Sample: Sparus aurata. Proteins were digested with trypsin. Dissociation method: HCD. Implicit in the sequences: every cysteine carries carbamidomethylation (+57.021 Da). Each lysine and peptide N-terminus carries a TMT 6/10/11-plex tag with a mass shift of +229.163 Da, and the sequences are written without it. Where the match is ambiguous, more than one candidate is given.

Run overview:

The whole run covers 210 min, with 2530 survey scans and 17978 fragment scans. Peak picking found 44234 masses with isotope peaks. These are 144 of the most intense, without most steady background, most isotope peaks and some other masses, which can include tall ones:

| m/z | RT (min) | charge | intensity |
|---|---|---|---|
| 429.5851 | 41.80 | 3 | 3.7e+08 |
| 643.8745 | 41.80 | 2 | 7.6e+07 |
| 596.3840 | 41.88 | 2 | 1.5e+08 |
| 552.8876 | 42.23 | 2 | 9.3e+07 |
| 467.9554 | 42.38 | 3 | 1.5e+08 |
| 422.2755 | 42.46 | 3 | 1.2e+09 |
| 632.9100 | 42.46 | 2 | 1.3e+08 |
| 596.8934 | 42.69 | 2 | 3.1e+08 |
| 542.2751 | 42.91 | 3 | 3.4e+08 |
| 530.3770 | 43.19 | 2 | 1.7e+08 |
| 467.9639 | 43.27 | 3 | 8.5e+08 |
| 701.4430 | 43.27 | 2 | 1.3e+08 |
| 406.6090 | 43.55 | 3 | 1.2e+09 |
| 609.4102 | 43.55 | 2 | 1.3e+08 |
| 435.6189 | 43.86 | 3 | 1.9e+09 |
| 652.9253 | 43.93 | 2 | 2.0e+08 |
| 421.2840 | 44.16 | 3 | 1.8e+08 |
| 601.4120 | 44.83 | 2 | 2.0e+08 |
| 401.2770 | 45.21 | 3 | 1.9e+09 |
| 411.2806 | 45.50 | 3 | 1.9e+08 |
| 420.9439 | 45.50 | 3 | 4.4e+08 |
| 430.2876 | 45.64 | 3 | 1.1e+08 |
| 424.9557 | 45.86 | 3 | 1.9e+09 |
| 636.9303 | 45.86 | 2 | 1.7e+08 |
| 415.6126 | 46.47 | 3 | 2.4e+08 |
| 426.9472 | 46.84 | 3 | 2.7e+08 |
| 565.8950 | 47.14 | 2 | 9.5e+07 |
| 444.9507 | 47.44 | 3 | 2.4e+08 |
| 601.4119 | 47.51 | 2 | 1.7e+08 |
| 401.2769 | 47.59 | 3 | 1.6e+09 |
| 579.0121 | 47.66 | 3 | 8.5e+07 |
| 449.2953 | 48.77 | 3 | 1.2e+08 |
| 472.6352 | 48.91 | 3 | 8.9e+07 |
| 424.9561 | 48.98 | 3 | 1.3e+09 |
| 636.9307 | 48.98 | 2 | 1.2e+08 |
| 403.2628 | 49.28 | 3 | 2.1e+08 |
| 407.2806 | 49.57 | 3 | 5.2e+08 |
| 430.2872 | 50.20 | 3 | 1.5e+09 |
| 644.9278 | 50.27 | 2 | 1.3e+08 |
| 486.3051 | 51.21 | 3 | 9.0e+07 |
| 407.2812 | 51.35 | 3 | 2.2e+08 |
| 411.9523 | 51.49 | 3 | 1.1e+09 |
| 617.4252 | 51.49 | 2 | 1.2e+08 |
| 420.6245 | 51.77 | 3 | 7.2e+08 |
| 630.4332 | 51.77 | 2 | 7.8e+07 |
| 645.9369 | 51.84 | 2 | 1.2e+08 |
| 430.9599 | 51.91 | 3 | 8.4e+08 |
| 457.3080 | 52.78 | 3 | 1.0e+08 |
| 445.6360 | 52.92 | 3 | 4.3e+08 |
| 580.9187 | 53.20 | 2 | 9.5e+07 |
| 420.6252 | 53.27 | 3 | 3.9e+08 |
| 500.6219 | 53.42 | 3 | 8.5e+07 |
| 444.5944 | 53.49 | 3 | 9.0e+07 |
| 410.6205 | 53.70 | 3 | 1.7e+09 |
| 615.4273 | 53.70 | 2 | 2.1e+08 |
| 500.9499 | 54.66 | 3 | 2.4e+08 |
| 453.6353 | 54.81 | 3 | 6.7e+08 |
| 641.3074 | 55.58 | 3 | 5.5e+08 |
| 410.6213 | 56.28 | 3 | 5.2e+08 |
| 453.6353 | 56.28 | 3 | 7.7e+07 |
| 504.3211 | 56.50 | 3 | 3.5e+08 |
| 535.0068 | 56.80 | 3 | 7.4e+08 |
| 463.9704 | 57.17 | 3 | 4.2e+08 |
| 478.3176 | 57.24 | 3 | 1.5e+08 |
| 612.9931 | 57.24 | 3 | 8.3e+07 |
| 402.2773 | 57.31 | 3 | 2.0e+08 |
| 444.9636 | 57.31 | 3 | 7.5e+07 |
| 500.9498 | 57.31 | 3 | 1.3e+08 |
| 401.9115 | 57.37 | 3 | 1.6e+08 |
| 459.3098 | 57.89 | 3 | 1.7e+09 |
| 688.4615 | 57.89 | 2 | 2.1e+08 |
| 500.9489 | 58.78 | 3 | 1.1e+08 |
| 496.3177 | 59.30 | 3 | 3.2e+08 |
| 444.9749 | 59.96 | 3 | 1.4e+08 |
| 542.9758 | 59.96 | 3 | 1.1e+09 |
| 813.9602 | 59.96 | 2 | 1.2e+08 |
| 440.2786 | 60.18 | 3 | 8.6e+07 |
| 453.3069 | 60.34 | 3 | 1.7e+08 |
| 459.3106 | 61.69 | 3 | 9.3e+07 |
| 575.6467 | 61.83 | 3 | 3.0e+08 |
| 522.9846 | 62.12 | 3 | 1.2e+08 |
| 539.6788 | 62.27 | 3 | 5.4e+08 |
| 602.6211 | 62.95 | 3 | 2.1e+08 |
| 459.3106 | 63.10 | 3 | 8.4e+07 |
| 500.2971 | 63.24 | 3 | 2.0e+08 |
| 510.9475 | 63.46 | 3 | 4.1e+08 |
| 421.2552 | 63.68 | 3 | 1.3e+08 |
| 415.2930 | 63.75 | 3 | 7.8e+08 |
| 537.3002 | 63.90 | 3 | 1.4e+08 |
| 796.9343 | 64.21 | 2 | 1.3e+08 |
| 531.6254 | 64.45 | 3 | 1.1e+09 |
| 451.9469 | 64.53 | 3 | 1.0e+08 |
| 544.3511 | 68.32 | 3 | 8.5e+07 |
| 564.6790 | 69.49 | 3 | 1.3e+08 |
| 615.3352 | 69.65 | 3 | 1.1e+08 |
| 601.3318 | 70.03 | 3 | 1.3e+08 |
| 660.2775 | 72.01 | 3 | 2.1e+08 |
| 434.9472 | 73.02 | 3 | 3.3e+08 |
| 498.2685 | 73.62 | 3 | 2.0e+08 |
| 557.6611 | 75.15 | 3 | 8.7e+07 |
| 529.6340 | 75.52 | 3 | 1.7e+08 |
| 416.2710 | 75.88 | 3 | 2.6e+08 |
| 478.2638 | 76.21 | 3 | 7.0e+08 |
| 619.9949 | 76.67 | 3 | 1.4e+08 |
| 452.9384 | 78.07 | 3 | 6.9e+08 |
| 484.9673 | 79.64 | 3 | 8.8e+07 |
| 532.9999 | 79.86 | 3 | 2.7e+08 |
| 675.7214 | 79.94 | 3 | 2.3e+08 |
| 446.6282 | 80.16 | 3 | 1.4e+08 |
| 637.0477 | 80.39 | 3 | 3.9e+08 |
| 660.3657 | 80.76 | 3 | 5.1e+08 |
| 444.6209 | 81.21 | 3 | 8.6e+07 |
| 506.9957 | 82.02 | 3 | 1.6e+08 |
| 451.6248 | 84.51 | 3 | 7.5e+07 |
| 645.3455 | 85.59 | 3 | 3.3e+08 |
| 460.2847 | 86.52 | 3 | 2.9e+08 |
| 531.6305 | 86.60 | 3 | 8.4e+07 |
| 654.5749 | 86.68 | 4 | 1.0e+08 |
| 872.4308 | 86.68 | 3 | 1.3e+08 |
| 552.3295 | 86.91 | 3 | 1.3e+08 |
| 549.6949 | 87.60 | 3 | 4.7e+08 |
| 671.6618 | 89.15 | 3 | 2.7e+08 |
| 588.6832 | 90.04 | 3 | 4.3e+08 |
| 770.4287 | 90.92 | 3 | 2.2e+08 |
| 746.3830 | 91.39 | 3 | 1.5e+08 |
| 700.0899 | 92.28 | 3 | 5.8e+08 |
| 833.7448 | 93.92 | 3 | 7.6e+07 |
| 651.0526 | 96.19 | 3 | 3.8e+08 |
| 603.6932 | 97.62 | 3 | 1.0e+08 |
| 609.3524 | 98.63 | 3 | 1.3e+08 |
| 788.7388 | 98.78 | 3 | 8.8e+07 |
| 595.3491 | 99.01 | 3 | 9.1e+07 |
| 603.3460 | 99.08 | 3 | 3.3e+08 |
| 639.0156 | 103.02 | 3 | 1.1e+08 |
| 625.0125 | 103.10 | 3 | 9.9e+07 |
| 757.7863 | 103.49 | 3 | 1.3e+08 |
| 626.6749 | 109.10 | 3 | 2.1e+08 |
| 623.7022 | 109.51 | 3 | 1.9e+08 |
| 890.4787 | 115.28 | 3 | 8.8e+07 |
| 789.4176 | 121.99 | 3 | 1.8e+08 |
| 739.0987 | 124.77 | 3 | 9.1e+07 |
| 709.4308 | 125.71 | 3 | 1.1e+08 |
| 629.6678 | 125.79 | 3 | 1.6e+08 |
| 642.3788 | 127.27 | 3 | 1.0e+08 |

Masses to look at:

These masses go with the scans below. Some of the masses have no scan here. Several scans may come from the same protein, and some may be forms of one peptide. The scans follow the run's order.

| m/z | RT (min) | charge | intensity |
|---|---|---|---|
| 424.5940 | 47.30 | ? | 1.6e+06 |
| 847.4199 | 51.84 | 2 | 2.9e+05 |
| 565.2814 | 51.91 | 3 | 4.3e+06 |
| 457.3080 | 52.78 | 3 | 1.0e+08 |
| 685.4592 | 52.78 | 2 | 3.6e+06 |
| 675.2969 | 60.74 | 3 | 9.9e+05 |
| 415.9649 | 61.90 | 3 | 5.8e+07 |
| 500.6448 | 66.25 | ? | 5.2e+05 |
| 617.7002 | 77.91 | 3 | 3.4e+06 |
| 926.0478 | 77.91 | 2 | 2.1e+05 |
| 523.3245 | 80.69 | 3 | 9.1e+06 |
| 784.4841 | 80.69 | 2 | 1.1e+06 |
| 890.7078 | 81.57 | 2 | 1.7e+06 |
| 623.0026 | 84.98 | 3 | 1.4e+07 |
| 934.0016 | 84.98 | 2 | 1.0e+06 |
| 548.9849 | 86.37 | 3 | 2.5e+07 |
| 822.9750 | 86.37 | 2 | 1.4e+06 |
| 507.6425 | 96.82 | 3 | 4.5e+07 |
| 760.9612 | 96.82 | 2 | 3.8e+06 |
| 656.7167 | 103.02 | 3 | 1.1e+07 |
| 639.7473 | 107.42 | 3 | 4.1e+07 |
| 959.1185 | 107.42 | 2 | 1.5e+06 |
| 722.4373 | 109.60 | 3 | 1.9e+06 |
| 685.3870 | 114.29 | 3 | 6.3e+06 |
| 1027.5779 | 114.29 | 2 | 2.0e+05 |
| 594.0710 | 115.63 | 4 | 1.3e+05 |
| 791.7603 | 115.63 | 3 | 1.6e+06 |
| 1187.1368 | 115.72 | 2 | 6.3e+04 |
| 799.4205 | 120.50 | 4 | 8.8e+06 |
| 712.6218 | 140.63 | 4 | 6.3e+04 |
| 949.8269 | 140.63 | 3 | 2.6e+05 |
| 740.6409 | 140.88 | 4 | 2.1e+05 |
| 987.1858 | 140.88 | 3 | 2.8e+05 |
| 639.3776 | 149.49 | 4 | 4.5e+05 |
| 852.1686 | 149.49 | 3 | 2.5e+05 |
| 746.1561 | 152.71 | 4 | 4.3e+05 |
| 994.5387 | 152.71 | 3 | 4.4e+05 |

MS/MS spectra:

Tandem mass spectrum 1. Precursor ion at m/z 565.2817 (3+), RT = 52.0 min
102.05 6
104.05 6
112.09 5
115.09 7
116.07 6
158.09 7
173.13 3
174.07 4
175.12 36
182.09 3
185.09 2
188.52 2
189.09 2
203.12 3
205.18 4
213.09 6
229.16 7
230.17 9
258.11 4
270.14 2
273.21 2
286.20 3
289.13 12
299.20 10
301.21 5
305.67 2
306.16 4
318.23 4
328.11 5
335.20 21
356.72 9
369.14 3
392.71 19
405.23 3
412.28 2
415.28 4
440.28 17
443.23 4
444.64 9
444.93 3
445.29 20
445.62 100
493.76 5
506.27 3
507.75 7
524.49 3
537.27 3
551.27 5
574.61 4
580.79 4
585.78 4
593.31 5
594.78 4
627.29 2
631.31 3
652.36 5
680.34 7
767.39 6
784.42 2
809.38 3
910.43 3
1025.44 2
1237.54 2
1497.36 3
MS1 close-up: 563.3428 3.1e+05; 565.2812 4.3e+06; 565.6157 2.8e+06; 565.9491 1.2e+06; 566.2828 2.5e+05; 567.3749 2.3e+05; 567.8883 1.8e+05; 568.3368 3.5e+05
Best match: ARPDDTESSTVMR (0.99)
Peak annotations: 175.12 y1, 306.16 y2, 405.23 y3, 203.12 y3++, 506.27 y4, 593.31 y5, 680.34 y6, 809.38 y7, 910.43 y8, 1025.44 y9, 1237.54 y11, 301.21 b1, 229.16 b2++, 335.20 b4++, 784.42 b5, 392.71 b5++, 443.23 b6++, 507.75 b7++, 551.27 b8++, 594.78 b9++, 158.09 y1-NH3, 289.13 y2-NH3, 440.28 b2-NH3, 652.36 b4-NH3, 767.39 b5-NH3, 585.78 b9-H2O++, 273.21 a1, 185.09 internal PD-CO, 189.09 internal ST, 213.09 internal PD, 328.11 internal PDD, 102.05 imm E, 104.05 imm M, 112.09 imm R-NH3, 230.17 whole tag

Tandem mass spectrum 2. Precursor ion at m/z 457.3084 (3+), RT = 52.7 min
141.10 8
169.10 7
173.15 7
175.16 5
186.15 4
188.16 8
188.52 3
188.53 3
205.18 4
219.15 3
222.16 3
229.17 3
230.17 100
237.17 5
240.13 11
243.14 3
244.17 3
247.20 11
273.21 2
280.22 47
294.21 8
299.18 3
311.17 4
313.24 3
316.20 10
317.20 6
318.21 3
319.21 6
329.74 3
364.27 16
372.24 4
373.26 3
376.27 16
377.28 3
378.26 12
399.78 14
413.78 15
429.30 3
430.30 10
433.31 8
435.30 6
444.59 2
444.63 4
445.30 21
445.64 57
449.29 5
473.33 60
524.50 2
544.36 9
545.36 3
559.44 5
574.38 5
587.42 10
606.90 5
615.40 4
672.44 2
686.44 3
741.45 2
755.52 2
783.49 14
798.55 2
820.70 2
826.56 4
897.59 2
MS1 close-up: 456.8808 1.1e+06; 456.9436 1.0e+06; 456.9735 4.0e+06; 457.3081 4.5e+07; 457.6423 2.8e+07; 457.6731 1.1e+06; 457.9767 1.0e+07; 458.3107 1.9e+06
Best match: KPAAAPK (0.99)
Peak annotations: 376.27 y1, 473.33 y2, 237.17 y2++, 544.36 y3, 615.40 y4, 686.44 y5, 783.49 y6, 587.42 b1, 294.21 b1++, 755.52 b3, 378.26 b3++, 826.56 b4, 413.78 b4++, 897.59 b5, 449.29 b5++, 559.44 a1, 798.55 a4, 240.13 internal PAA, 311.17 internal PAAA, 230.17 whole tag, 377.28 y1 isotope

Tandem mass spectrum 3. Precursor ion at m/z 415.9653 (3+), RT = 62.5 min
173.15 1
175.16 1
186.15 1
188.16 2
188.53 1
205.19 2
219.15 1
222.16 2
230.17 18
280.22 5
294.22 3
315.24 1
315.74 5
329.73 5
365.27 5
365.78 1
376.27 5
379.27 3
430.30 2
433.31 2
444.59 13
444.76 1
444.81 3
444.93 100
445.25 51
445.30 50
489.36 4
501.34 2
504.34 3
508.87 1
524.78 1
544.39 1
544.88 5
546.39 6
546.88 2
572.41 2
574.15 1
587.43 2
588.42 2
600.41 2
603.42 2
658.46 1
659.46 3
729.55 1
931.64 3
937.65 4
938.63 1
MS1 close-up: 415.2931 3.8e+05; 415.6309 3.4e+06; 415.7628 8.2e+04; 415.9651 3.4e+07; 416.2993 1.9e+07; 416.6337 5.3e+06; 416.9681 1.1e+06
Best match: no confident match

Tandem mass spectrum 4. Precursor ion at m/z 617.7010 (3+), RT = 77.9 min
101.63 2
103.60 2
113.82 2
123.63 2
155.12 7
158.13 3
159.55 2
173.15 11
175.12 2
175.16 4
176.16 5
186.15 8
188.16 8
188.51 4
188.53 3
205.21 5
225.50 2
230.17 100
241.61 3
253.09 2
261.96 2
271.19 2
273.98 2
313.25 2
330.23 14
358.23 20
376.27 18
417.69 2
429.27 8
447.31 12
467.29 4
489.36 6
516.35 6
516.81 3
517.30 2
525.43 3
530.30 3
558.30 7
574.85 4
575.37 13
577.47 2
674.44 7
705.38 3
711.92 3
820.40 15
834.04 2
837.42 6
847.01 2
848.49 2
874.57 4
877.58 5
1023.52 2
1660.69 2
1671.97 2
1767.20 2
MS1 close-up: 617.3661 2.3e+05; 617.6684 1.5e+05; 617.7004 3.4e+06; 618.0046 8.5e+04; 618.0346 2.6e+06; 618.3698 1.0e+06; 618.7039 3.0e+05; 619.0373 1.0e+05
Best match: QAEFDKVQAK (0.99)
Peak annotations: 376.27 y1, 447.31 y2, 575.37 y3, 674.44 y4, 516.35 y5++, 711.92 y8++, 358.23 b1, 429.27 b2, 558.30 b3, 705.38 b4, 820.40 b5, 330.23 a1, 230.17 whole tag

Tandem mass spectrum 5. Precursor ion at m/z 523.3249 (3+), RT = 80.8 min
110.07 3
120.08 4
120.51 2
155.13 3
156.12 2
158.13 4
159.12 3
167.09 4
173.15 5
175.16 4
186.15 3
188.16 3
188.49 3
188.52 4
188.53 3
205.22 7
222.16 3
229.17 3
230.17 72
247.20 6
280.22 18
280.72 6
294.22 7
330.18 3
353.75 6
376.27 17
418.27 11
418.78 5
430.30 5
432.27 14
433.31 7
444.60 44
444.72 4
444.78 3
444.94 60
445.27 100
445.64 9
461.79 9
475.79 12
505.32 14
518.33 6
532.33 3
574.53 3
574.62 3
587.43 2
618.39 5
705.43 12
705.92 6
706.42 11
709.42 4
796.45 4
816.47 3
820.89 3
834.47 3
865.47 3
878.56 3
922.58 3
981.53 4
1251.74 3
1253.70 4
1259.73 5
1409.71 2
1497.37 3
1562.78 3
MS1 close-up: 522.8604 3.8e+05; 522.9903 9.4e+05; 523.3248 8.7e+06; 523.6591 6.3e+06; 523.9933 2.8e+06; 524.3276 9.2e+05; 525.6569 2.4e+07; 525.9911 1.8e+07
Best match: KFESLEK (0.95)
Peak annotations: 376.27 y1, 505.32 y2, 618.39 y3, 705.43 y4, 834.47 y5, 981.53 y6, 587.43 b1, 294.22 b1++, 432.27 b3++, 475.79 b4++, 532.33 b5++, 816.47 y5-H2O, 120.08 imm F, 230.17 whole tag, 706.42 y4 isotope

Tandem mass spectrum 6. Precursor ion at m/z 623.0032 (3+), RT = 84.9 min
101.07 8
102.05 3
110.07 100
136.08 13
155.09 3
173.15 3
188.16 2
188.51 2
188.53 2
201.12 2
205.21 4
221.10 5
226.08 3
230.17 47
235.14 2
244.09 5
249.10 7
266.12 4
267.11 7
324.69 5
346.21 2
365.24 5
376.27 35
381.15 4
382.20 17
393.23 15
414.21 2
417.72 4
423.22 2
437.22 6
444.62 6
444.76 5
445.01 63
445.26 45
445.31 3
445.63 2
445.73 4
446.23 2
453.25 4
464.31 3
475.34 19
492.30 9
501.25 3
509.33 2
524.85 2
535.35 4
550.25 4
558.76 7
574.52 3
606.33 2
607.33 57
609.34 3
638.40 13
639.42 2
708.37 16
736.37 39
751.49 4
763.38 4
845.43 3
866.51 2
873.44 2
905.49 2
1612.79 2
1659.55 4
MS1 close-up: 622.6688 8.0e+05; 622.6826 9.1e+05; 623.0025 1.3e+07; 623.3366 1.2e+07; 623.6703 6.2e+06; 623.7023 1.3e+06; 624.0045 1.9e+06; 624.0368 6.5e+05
Best match: YVDEHQDLYVK (0.99)
Peak annotations: 376.27 y1, 475.34 y2, 638.40 y3, 751.49 y4, 866.51 y5, 393.23 b1, 492.30 b2, 607.33 b3, 736.37 b4, 873.44 b5, 437.22 b5++, 501.25 b6++, 558.76 b7++, 550.25 b7-NH3++, 365.24 a1, 464.31 a2, 708.37 a4, 845.43 a5, 244.09 internal QD, 249.10 internal EH-H2O, 266.12 internal HQ, 267.11 internal EH, 381.15 internal HQD, 101.07 imm Q, 102.05 imm E, 110.07 imm H, 136.08 imm Y, 230.17 whole tag, 639.42 y3 isotope

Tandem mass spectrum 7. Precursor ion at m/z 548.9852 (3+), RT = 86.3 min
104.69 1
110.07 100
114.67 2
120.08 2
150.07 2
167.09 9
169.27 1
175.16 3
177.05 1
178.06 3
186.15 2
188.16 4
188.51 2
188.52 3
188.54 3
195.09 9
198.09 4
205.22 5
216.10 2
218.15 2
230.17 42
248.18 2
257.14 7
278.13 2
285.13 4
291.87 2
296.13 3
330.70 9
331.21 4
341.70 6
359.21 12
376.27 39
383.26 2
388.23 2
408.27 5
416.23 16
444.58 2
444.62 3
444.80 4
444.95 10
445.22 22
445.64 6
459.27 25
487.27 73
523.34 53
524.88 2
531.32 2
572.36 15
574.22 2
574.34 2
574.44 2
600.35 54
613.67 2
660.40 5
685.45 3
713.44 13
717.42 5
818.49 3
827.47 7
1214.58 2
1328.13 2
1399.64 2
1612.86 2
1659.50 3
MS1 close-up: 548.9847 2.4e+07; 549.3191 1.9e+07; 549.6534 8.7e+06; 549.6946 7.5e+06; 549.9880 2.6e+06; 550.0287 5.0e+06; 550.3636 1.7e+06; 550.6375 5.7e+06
Best match: EGALLNTGHFK (0.99)
Peak annotations: 376.27 y1, 523.34 y2, 660.40 y3, 330.70 y3++, 717.42 y4, 359.21 b1, 416.23 b2, 487.27 b3, 600.35 b4, 713.44 b5, 827.47 b6, 331.21 a1, 388.23 a2, 459.27 a3, 572.36 a4, 685.45 a5, 167.09 internal GH-CO, 195.09 internal GH, 198.09 internal NT-H2O, 216.10 internal NT, 257.14 internal HF-CO, 278.13 internal TGH-H2O, 285.13 internal HF, 296.13 internal TGH, 110.07 imm H, 120.08 imm F, 230.17 whole tag

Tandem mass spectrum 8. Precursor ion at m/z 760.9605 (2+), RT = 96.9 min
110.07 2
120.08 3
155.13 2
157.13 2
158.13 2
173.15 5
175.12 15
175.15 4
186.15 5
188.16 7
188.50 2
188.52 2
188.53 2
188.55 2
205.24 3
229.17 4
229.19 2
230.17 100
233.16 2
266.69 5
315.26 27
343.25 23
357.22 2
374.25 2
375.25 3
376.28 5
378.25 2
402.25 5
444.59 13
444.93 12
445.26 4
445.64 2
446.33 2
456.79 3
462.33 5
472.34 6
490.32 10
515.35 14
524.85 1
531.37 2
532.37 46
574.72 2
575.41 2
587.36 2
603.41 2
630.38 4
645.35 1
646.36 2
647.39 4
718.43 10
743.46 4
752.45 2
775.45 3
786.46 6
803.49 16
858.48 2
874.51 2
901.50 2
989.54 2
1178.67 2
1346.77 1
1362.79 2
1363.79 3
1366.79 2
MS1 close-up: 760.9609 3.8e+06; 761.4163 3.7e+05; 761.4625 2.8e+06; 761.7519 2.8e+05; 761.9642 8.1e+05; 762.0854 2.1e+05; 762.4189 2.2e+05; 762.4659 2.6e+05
Best match: IFLDGVDKR (0.99)
Peak annotations: 175.12 y1, 532.37 y2, 647.39 y3, 803.49 y5, 402.25 y5++, 1178.67 y8, 343.25 b1, 490.32 b2, 603.41 b3, 718.43 b4, 775.45 b5, 874.51 b6, 989.54 b7, 515.35 y2-NH3, 630.38 y3-NH3, 786.46 y5-NH3, 901.50 y6-NH3, 315.26 a1, 462.33 a2, 575.41 a3, 752.45 precursor-NH3++, 120.08 imm F, 230.17 whole tag

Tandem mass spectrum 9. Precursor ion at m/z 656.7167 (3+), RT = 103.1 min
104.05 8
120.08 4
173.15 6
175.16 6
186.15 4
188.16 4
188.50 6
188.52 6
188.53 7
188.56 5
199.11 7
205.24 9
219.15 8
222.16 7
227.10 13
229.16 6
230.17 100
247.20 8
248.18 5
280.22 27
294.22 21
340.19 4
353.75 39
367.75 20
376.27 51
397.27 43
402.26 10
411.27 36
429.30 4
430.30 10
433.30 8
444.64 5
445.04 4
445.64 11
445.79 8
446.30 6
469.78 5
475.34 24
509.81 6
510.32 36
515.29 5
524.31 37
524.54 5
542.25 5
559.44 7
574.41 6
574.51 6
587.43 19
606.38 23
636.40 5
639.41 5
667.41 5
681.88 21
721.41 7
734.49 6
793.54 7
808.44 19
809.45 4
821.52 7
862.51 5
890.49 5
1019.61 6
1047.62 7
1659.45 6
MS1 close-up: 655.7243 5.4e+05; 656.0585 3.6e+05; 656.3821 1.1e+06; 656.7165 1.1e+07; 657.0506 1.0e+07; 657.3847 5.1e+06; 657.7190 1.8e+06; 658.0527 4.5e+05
Best match: KFSPEISDMVK (0.99)
Peak annotations: 376.27 y1, 475.34 y2, 606.38 y3, 721.41 y4, 808.44 y5, 587.43 b1, 294.22 b1++, 734.49 b2, 367.75 b2++, 821.52 b3, 411.27 b3++, 1047.62 b5, 524.31 b5++, 681.88 b8++, 402.26 b3-H2O++, 559.44 a1, 793.54 a3, 1019.61 a5, 199.11 internal PE-CO, 227.10 internal PE, 542.25 internal PEISD, 104.05 imm M, 120.08 imm F, 230.17 whole tag, 809.45 y5 isotope

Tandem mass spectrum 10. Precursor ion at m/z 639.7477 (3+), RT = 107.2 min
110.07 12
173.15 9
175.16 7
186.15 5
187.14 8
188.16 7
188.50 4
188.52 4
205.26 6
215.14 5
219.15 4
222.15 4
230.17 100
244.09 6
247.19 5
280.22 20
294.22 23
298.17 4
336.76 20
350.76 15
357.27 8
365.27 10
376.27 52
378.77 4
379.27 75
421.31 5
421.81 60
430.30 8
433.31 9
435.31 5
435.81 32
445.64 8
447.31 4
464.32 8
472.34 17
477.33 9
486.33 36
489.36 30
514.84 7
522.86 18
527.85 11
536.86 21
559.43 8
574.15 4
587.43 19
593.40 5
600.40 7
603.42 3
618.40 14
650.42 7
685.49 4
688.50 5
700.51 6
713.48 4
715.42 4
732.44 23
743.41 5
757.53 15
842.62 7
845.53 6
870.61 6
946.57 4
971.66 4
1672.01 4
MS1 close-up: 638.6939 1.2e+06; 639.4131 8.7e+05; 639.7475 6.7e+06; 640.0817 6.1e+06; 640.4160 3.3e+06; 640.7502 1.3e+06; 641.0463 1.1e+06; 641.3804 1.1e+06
Best match: KLGITTLNELK (0.99)
Peak annotations: 376.27 y1, 489.36 y2, 618.40 y3, 732.44 y4, 845.53 y5, 946.57 y6, 587.43 b1, 294.22 b1++, 700.51 b2, 350.76 b2++, 757.53 b3, 379.27 b3++, 870.61 b4, 435.81 b4++, 971.66 b5, 486.33 b5++, 536.86 b6++, 593.40 b7++, 650.42 b8++, 472.34 y2-NH3, 715.42 y4-NH3, 477.33 b5-H2O++, 527.85 b6-H2O++, 559.43 a1, 842.62 a4, 187.14 internal IT-CO, 215.14 internal IT, 244.09 internal NE, 230.17 whole tag

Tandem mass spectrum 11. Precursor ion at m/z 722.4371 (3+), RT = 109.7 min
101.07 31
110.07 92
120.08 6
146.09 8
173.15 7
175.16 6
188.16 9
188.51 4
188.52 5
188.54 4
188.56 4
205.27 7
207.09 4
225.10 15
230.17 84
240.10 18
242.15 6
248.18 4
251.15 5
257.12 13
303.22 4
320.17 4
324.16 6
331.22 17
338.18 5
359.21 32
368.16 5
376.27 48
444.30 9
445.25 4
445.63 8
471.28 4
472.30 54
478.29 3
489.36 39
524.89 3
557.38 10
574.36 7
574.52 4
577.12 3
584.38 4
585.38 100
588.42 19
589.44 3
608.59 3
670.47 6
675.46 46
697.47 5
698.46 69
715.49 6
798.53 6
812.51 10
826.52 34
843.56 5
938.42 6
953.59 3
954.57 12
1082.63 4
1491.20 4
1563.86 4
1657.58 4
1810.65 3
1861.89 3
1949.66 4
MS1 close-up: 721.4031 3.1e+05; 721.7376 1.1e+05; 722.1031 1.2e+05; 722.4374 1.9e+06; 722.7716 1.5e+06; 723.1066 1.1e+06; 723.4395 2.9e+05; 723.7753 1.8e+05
Best match: ELLLQQQASLHSVIK (0.99)
Peak annotations: 376.27 y1, 489.36 y2, 588.42 y3, 675.46 y4, 812.51 y5, 359.21 b1, 472.30 b2, 585.38 b3, 698.46 b4, 826.52 b5, 954.57 b6, 1082.63 b7, 331.22 a1, 444.30 a2, 557.38 a3, 670.47 a4, 798.53 a5, 207.09 internal HS-H2O, 225.10 internal HS, 242.15 internal LQ, 251.15 internal LH, 257.12 internal QQ, 320.17 internal SLH-H2O, 324.16 internal HSV, 338.18 internal SLH, 101.07 imm Q, 110.07 imm H, 230.17 whole tag

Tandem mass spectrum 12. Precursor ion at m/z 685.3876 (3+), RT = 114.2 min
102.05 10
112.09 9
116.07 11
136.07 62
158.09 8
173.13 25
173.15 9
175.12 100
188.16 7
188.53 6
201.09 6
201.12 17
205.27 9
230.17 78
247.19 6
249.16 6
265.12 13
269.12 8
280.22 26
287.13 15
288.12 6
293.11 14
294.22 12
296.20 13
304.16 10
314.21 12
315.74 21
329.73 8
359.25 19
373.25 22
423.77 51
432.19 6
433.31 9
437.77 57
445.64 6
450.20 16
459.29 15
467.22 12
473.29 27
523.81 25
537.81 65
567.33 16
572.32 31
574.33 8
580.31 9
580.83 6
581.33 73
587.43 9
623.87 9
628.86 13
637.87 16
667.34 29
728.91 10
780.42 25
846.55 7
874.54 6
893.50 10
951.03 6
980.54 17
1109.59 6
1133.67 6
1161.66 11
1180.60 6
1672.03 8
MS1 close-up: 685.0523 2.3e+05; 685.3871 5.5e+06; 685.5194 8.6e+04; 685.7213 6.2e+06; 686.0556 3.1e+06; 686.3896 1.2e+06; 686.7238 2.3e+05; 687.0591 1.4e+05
Best match: KASEAESILSLYER (0.99)
Peak annotations: 175.12 y1, 304.16 y2, 467.22 y3, 580.31 y4, 667.34 y5, 780.42 y6, 893.50 y7, 980.54 y8, 1109.59 y9, 587.43 b1, 294.22 b1++, 329.73 b2++, 373.25 b3++, 874.54 b4, 437.77 b4++, 473.29 b5++, 537.81 b6++, 581.33 b7++, 637.87 b8++, 158.09 y1-NH3, 287.13 y2-NH3, 450.20 y3-NH3, 572.32 b7-H2O++, 628.86 b8-H2O++, 728.91 b10-H2O++, 846.55 a4, 173.13 internal SI-CO, 201.09 internal EA, 201.12 internal SI, 265.12 internal YE-CO, 288.12 internal ASE, 293.11 internal YE, 296.20 internal SIL-H2O, 314.21 internal SIL, 102.05 imm E, 112.09 imm R-NH3, 136.07 imm Y, 230.17 whole tag

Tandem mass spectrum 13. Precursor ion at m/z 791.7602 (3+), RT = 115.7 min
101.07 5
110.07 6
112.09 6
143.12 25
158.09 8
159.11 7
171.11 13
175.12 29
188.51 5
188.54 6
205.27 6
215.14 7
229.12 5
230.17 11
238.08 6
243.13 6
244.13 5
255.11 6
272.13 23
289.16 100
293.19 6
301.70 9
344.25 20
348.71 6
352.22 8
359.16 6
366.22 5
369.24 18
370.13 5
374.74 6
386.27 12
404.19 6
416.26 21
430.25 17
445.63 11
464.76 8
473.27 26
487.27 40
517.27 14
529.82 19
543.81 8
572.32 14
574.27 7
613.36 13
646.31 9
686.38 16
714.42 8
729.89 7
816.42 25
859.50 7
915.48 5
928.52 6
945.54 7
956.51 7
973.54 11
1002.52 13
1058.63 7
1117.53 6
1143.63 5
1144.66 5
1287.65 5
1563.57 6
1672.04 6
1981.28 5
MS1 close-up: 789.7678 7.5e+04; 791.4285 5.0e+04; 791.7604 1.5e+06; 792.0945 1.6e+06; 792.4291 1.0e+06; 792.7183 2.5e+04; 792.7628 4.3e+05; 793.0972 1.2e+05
Best match: RPFTQNLGLDSVGIELDNR (0.99)
Peak annotations: 175.12 y1, 289.16 y2, 404.19 y3, 517.27 y4, 646.31 y5, 816.42 y7, 915.48 y8, 1002.52 y9, 1117.53 y10, 1287.65 y12, 386.27 b1, 366.22 b4++, 859.50 b5, 430.25 b5++, 973.54 b6, 487.27 b6++, 543.81 b7++, 1143.63 b8, 572.32 b8++, 686.38 b10++, 729.89 b11++, 158.09 y1-NH3, 272.13 y2-NH3, 613.36 b3-NH3, 714.42 b4-NH3, 956.51 b6-NH3, 945.54 a6, 143.12 internal LG-CO, 171.11 internal LG, 215.14 internal IE-CO, 229.12 internal LD, 243.13 internal IE, 244.13 internal SVG, 359.16 internal DSVG, 101.07 imm Q, 112.09 imm R-NH3, 230.17 whole tag

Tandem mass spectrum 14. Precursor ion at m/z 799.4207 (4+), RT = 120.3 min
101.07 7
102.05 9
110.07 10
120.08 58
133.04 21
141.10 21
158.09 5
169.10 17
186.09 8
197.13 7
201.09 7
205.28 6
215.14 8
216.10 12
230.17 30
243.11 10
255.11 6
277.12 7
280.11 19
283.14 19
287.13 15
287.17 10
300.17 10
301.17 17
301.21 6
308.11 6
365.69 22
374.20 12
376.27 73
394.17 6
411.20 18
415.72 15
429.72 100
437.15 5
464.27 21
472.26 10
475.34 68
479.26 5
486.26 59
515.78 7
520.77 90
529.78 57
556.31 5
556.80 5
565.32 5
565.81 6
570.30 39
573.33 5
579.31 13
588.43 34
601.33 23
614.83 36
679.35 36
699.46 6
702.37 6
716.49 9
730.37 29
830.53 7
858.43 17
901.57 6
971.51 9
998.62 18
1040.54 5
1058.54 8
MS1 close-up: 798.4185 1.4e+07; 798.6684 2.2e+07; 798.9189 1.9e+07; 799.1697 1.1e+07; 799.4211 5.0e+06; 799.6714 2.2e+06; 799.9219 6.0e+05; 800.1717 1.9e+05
Best match: ELEQEISELEERSSEVEQISRSK picked at isotope +2 (0.60) / something else (0.40)
Peak annotations: 376.27 y1, 601.33 b3, 858.43 b5, 971.51 b6, 1058.54 b7, 1040.54 b7-H2O, 573.33 a3, 101.07 imm Q, 102.05 imm E, 230.17 whole tag

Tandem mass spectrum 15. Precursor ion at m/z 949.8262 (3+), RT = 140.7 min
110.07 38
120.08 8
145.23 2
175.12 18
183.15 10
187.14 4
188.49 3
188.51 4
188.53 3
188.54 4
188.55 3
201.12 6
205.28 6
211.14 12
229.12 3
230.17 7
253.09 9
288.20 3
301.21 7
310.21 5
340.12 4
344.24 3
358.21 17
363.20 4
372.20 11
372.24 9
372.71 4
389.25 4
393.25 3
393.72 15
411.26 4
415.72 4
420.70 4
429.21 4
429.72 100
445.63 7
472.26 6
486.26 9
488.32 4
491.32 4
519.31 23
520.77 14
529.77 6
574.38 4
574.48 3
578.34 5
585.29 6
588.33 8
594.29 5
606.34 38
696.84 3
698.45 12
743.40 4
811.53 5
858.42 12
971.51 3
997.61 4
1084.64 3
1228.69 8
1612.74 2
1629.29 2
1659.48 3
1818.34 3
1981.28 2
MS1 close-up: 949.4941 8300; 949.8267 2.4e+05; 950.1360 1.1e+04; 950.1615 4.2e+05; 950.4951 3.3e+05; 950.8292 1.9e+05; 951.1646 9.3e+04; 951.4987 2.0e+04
Best match: AAFSHDLSEFGLDGSSGELPLVTIR (0.99)
Peak annotations: 175.12 y1, 288.20 y2, 389.25 y3, 488.32 y4, 698.45 y6, 811.53 y7, 997.61 y9, 1084.64 y10, 1228.69 y12, 301.21 b1, 372.24 b2, 519.31 b3, 606.34 b4, 743.40 b5, 372.20 b5++, 858.42 b6, 429.72 b6++, 971.51 b7, 486.26 b7++, 529.77 b8++, 594.29 b9++, 588.33 b4-H2O, 363.20 b5-H2O++, 420.70 b6-H2O++, 520.77 b8-H2O++, 585.29 b9-H2O++, 344.24 a2, 491.32 a3, 578.34 a4, 183.15 internal LP-CO, 201.12 internal LS, 211.14 internal LP, 229.12 internal DL, 253.09 internal HD, 310.21 internal PLV, 340.12 internal SHD, 411.26 internal PLVT, 110.07 imm H, 120.08 imm F, 230.17 whole tag, 372.71 b5++ isotope

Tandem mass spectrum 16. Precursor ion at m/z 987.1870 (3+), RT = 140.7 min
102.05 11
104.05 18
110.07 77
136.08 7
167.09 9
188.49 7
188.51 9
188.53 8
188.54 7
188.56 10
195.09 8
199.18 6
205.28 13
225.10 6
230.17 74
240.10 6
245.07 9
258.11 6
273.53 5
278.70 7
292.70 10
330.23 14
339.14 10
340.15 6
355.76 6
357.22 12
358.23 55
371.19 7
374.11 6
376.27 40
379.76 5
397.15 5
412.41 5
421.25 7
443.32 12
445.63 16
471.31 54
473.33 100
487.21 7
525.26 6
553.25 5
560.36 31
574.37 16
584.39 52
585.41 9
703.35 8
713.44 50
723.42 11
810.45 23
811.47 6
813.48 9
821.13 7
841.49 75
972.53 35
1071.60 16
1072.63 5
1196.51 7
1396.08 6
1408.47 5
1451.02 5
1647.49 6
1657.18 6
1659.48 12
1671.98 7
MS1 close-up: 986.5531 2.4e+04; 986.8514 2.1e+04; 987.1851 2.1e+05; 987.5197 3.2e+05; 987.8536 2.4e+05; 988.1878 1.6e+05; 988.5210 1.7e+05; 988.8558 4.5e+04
Best match: QIIEQMVIDEELLGDGHSYSPK (0.99)
Peak annotations: 376.27 y1, 473.33 y2, 560.36 y3, 723.42 y4, 810.45 y5, 358.23 b1, 471.31 b2, 584.39 b3, 713.44 b4, 841.49 b5, 972.53 b6, 1071.60 b7, 330.23 a1, 443.32 a2, 167.09 internal GH-CO, 195.09 internal GH, 225.10 internal HS, 240.10 internal EQ-H2O, 245.07 internal DE, 258.11 internal EQ, 371.19 internal IEQ, 374.11 internal DEE, 102.05 imm E, 104.05 imm M, 110.07 imm H, 136.08 imm Y, 230.17 whole tag, 585.41 b3 isotope

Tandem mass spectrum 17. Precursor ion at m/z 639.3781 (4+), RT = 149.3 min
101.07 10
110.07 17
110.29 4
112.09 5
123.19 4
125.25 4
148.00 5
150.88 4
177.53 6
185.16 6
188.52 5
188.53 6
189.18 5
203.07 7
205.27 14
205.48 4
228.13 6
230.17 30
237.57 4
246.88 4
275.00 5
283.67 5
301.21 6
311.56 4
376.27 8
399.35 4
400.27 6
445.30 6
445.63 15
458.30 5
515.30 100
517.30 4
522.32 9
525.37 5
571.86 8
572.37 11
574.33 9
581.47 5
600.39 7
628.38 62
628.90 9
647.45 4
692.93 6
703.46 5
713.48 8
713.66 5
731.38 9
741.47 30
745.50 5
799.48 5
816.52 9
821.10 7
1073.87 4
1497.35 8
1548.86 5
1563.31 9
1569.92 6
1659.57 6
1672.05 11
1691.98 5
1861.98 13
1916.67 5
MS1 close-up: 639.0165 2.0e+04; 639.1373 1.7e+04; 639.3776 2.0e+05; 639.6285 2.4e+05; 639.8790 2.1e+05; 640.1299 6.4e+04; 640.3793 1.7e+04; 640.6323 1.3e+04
Best match: AVDLLLDSDQIVQVLGNKR (0.99)
Peak annotations: 703.46 y4, 816.52 y5, 458.30 y6++, 522.32 y7++, 571.86 y8++, 301.21 b1, 400.27 b2, 515.30 b3, 628.38 b4, 741.47 b5, 799.48 y5-NH3, 600.39 a4, 203.07 internal DS, 228.13 internal VQ, 101.07 imm Q, 230.17 whole tag, 572.37 y8++ isotope

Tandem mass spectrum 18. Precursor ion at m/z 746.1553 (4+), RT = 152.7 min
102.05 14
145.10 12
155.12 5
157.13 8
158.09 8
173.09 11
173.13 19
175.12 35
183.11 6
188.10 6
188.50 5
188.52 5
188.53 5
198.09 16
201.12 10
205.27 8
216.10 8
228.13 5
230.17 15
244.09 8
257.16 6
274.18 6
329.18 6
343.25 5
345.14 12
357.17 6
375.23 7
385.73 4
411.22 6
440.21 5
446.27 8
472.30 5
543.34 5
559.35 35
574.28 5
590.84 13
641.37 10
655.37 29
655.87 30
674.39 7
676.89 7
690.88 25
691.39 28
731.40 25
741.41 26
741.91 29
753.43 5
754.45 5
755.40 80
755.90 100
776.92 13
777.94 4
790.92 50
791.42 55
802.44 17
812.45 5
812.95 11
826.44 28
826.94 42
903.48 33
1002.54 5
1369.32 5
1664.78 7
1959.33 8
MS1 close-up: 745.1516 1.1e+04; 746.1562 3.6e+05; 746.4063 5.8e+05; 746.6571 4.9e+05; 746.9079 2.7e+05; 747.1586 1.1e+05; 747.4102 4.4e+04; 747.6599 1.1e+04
Best match: LEAARPALEEAEAALNTVTAGDIATVR (0.99)
Peak annotations: 175.12 y1, 274.18 y2, 375.23 y3, 446.27 y4, 559.35 y5, 674.39 y6, 731.40 y7, 802.44 y8, 903.48 y9, 1002.54 y10, 343.25 b1, 472.30 b2, 543.34 b3, 385.73 b5++, 590.84 b9++, 655.37 b10++, 690.88 b11++, 755.40 b12++, 790.92 b13++, 826.44 b14++, 158.09 y1-NH3, 257.16 y2-NH3, 329.18 y6-NH3++, 145.10 internal TA-CO, 173.09 internal TA, 173.13 internal TV-CO, 183.11 internal TV-H2O, 188.10 internal NT-CO, 198.09 internal NT-H2O, 201.12 internal TV, 216.10 internal NT, 228.13 internal LN, 244.09 internal AGD, 345.14 internal TAGD, 357.17 internal AGDI, 411.22 internal PALE, 102.05 imm E, 230.17 whole tag, 655.87 b10++ isotope, 691.39 b11++ isotope, 755.90 b12++ isotope, 791.42 b13++ isotope, 826.94 b14++ isotope

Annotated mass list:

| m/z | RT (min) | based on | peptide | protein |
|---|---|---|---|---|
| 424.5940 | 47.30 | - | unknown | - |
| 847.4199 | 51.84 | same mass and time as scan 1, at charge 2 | ARPDDTESSTVMR | DNAH8 |
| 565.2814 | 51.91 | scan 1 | ARPDDTESSTVMR | DNAH8 |
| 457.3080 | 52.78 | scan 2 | KPAAAPK | Histone H1 (A0A671VCQ7) |
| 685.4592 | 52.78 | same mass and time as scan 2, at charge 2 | KPAAAPK | Histone H1 (A0A671VCQ7) |
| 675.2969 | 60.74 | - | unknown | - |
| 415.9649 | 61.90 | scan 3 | unknown | - |
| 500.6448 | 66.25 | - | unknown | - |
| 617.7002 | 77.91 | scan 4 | QAEFDKVQAK | DNAH8 |
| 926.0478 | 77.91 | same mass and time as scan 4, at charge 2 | QAEFDKVQAK | DNAH8 |
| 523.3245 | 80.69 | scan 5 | KFESLEK | DNAH8 |
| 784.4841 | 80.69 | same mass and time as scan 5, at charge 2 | KFESLEK | DNAH8 |
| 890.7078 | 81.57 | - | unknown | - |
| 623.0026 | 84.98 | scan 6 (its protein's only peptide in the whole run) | YVDEHQDLYVK | CNDP2 (rests on one peptide) |
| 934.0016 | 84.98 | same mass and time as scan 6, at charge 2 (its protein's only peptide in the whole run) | YVDEHQDLYVK | CNDP2 (rests on one peptide) |
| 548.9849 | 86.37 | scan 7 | EGALLNTGHFK | NT5C3B |
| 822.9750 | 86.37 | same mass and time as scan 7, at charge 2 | EGALLNTGHFK | NT5C3B |
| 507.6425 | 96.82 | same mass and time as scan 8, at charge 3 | IFLDGVDKR | si:dkey-251i10.1 |
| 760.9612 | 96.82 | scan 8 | IFLDGVDKR | si:dkey-251i10.1 |
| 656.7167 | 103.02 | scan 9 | KFSPEISDMVK | DNAH8 |
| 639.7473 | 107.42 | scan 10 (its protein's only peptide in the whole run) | KLGITTLNELK | tpd52 (rests on one peptide) |
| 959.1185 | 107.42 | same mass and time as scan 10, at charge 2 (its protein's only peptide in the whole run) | KLGITTLNELK | tpd52 (rests on one peptide) |
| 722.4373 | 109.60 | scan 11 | ELLLQQQASLHSVIK | DNAH8 |
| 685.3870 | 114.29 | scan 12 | KASEAESILSLYER | DNAH8 |
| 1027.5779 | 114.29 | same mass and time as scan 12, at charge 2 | KASEAESILSLYER | DNAH8 |
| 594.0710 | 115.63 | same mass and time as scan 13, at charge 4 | RPFTQNLGLDSVGIELDNR | DLD |
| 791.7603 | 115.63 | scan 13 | RPFTQNLGLDSVGIELDNR | DLD |
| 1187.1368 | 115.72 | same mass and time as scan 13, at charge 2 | RPFTQNLGLDSVGIELDNR | DLD |
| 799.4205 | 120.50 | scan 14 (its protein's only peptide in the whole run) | ELEQEISELEERSSEVEQISRSK picked at isotope +2 (uncertain) | Uncharacterized protein (A0A671WD27), if the peptide is right (rests on one peptide) |
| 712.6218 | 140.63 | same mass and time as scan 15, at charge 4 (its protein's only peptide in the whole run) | AAFSHDLSEFGLDGSSGELPLVTIR | PDIA3 (rests on one peptide) |
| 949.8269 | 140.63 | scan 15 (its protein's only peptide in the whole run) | AAFSHDLSEFGLDGSSGELPLVTIR | PDIA3 (rests on one peptide) |
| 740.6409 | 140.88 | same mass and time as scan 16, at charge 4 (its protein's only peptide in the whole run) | QIIEQMVIDEELLGDGHSYSPK | PSMB4 (rests on one peptide) |
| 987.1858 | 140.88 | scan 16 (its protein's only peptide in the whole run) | QIIEQMVIDEELLGDGHSYSPK | PSMB4 (rests on one peptide) |
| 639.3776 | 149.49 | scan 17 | AVDLLLDSDQIVQVLGNKR | PRDX5 |
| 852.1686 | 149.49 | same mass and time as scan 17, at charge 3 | AVDLLLDSDQIVQVLGNKR | PRDX5 |
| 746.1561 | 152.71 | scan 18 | LEAARPALEEAEAALNTVTAGDIATVR | DNAH8 |
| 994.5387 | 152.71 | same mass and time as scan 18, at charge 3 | LEAARPALEEAEAALNTVTAGDIATVR | DNAH8 |

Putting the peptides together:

- Scans 1, 4, 5, 9, 11, 12 and 18: 7 peptides of Dynein axonemal heavy chain 8 (DNAH8, A0A671YVZ2). These scans cover residues 295-301, 1174-1188, 1555-1567, 1801-1814, 2136-2146, 2656-2682 and 2827-2836 of its 3997 residues.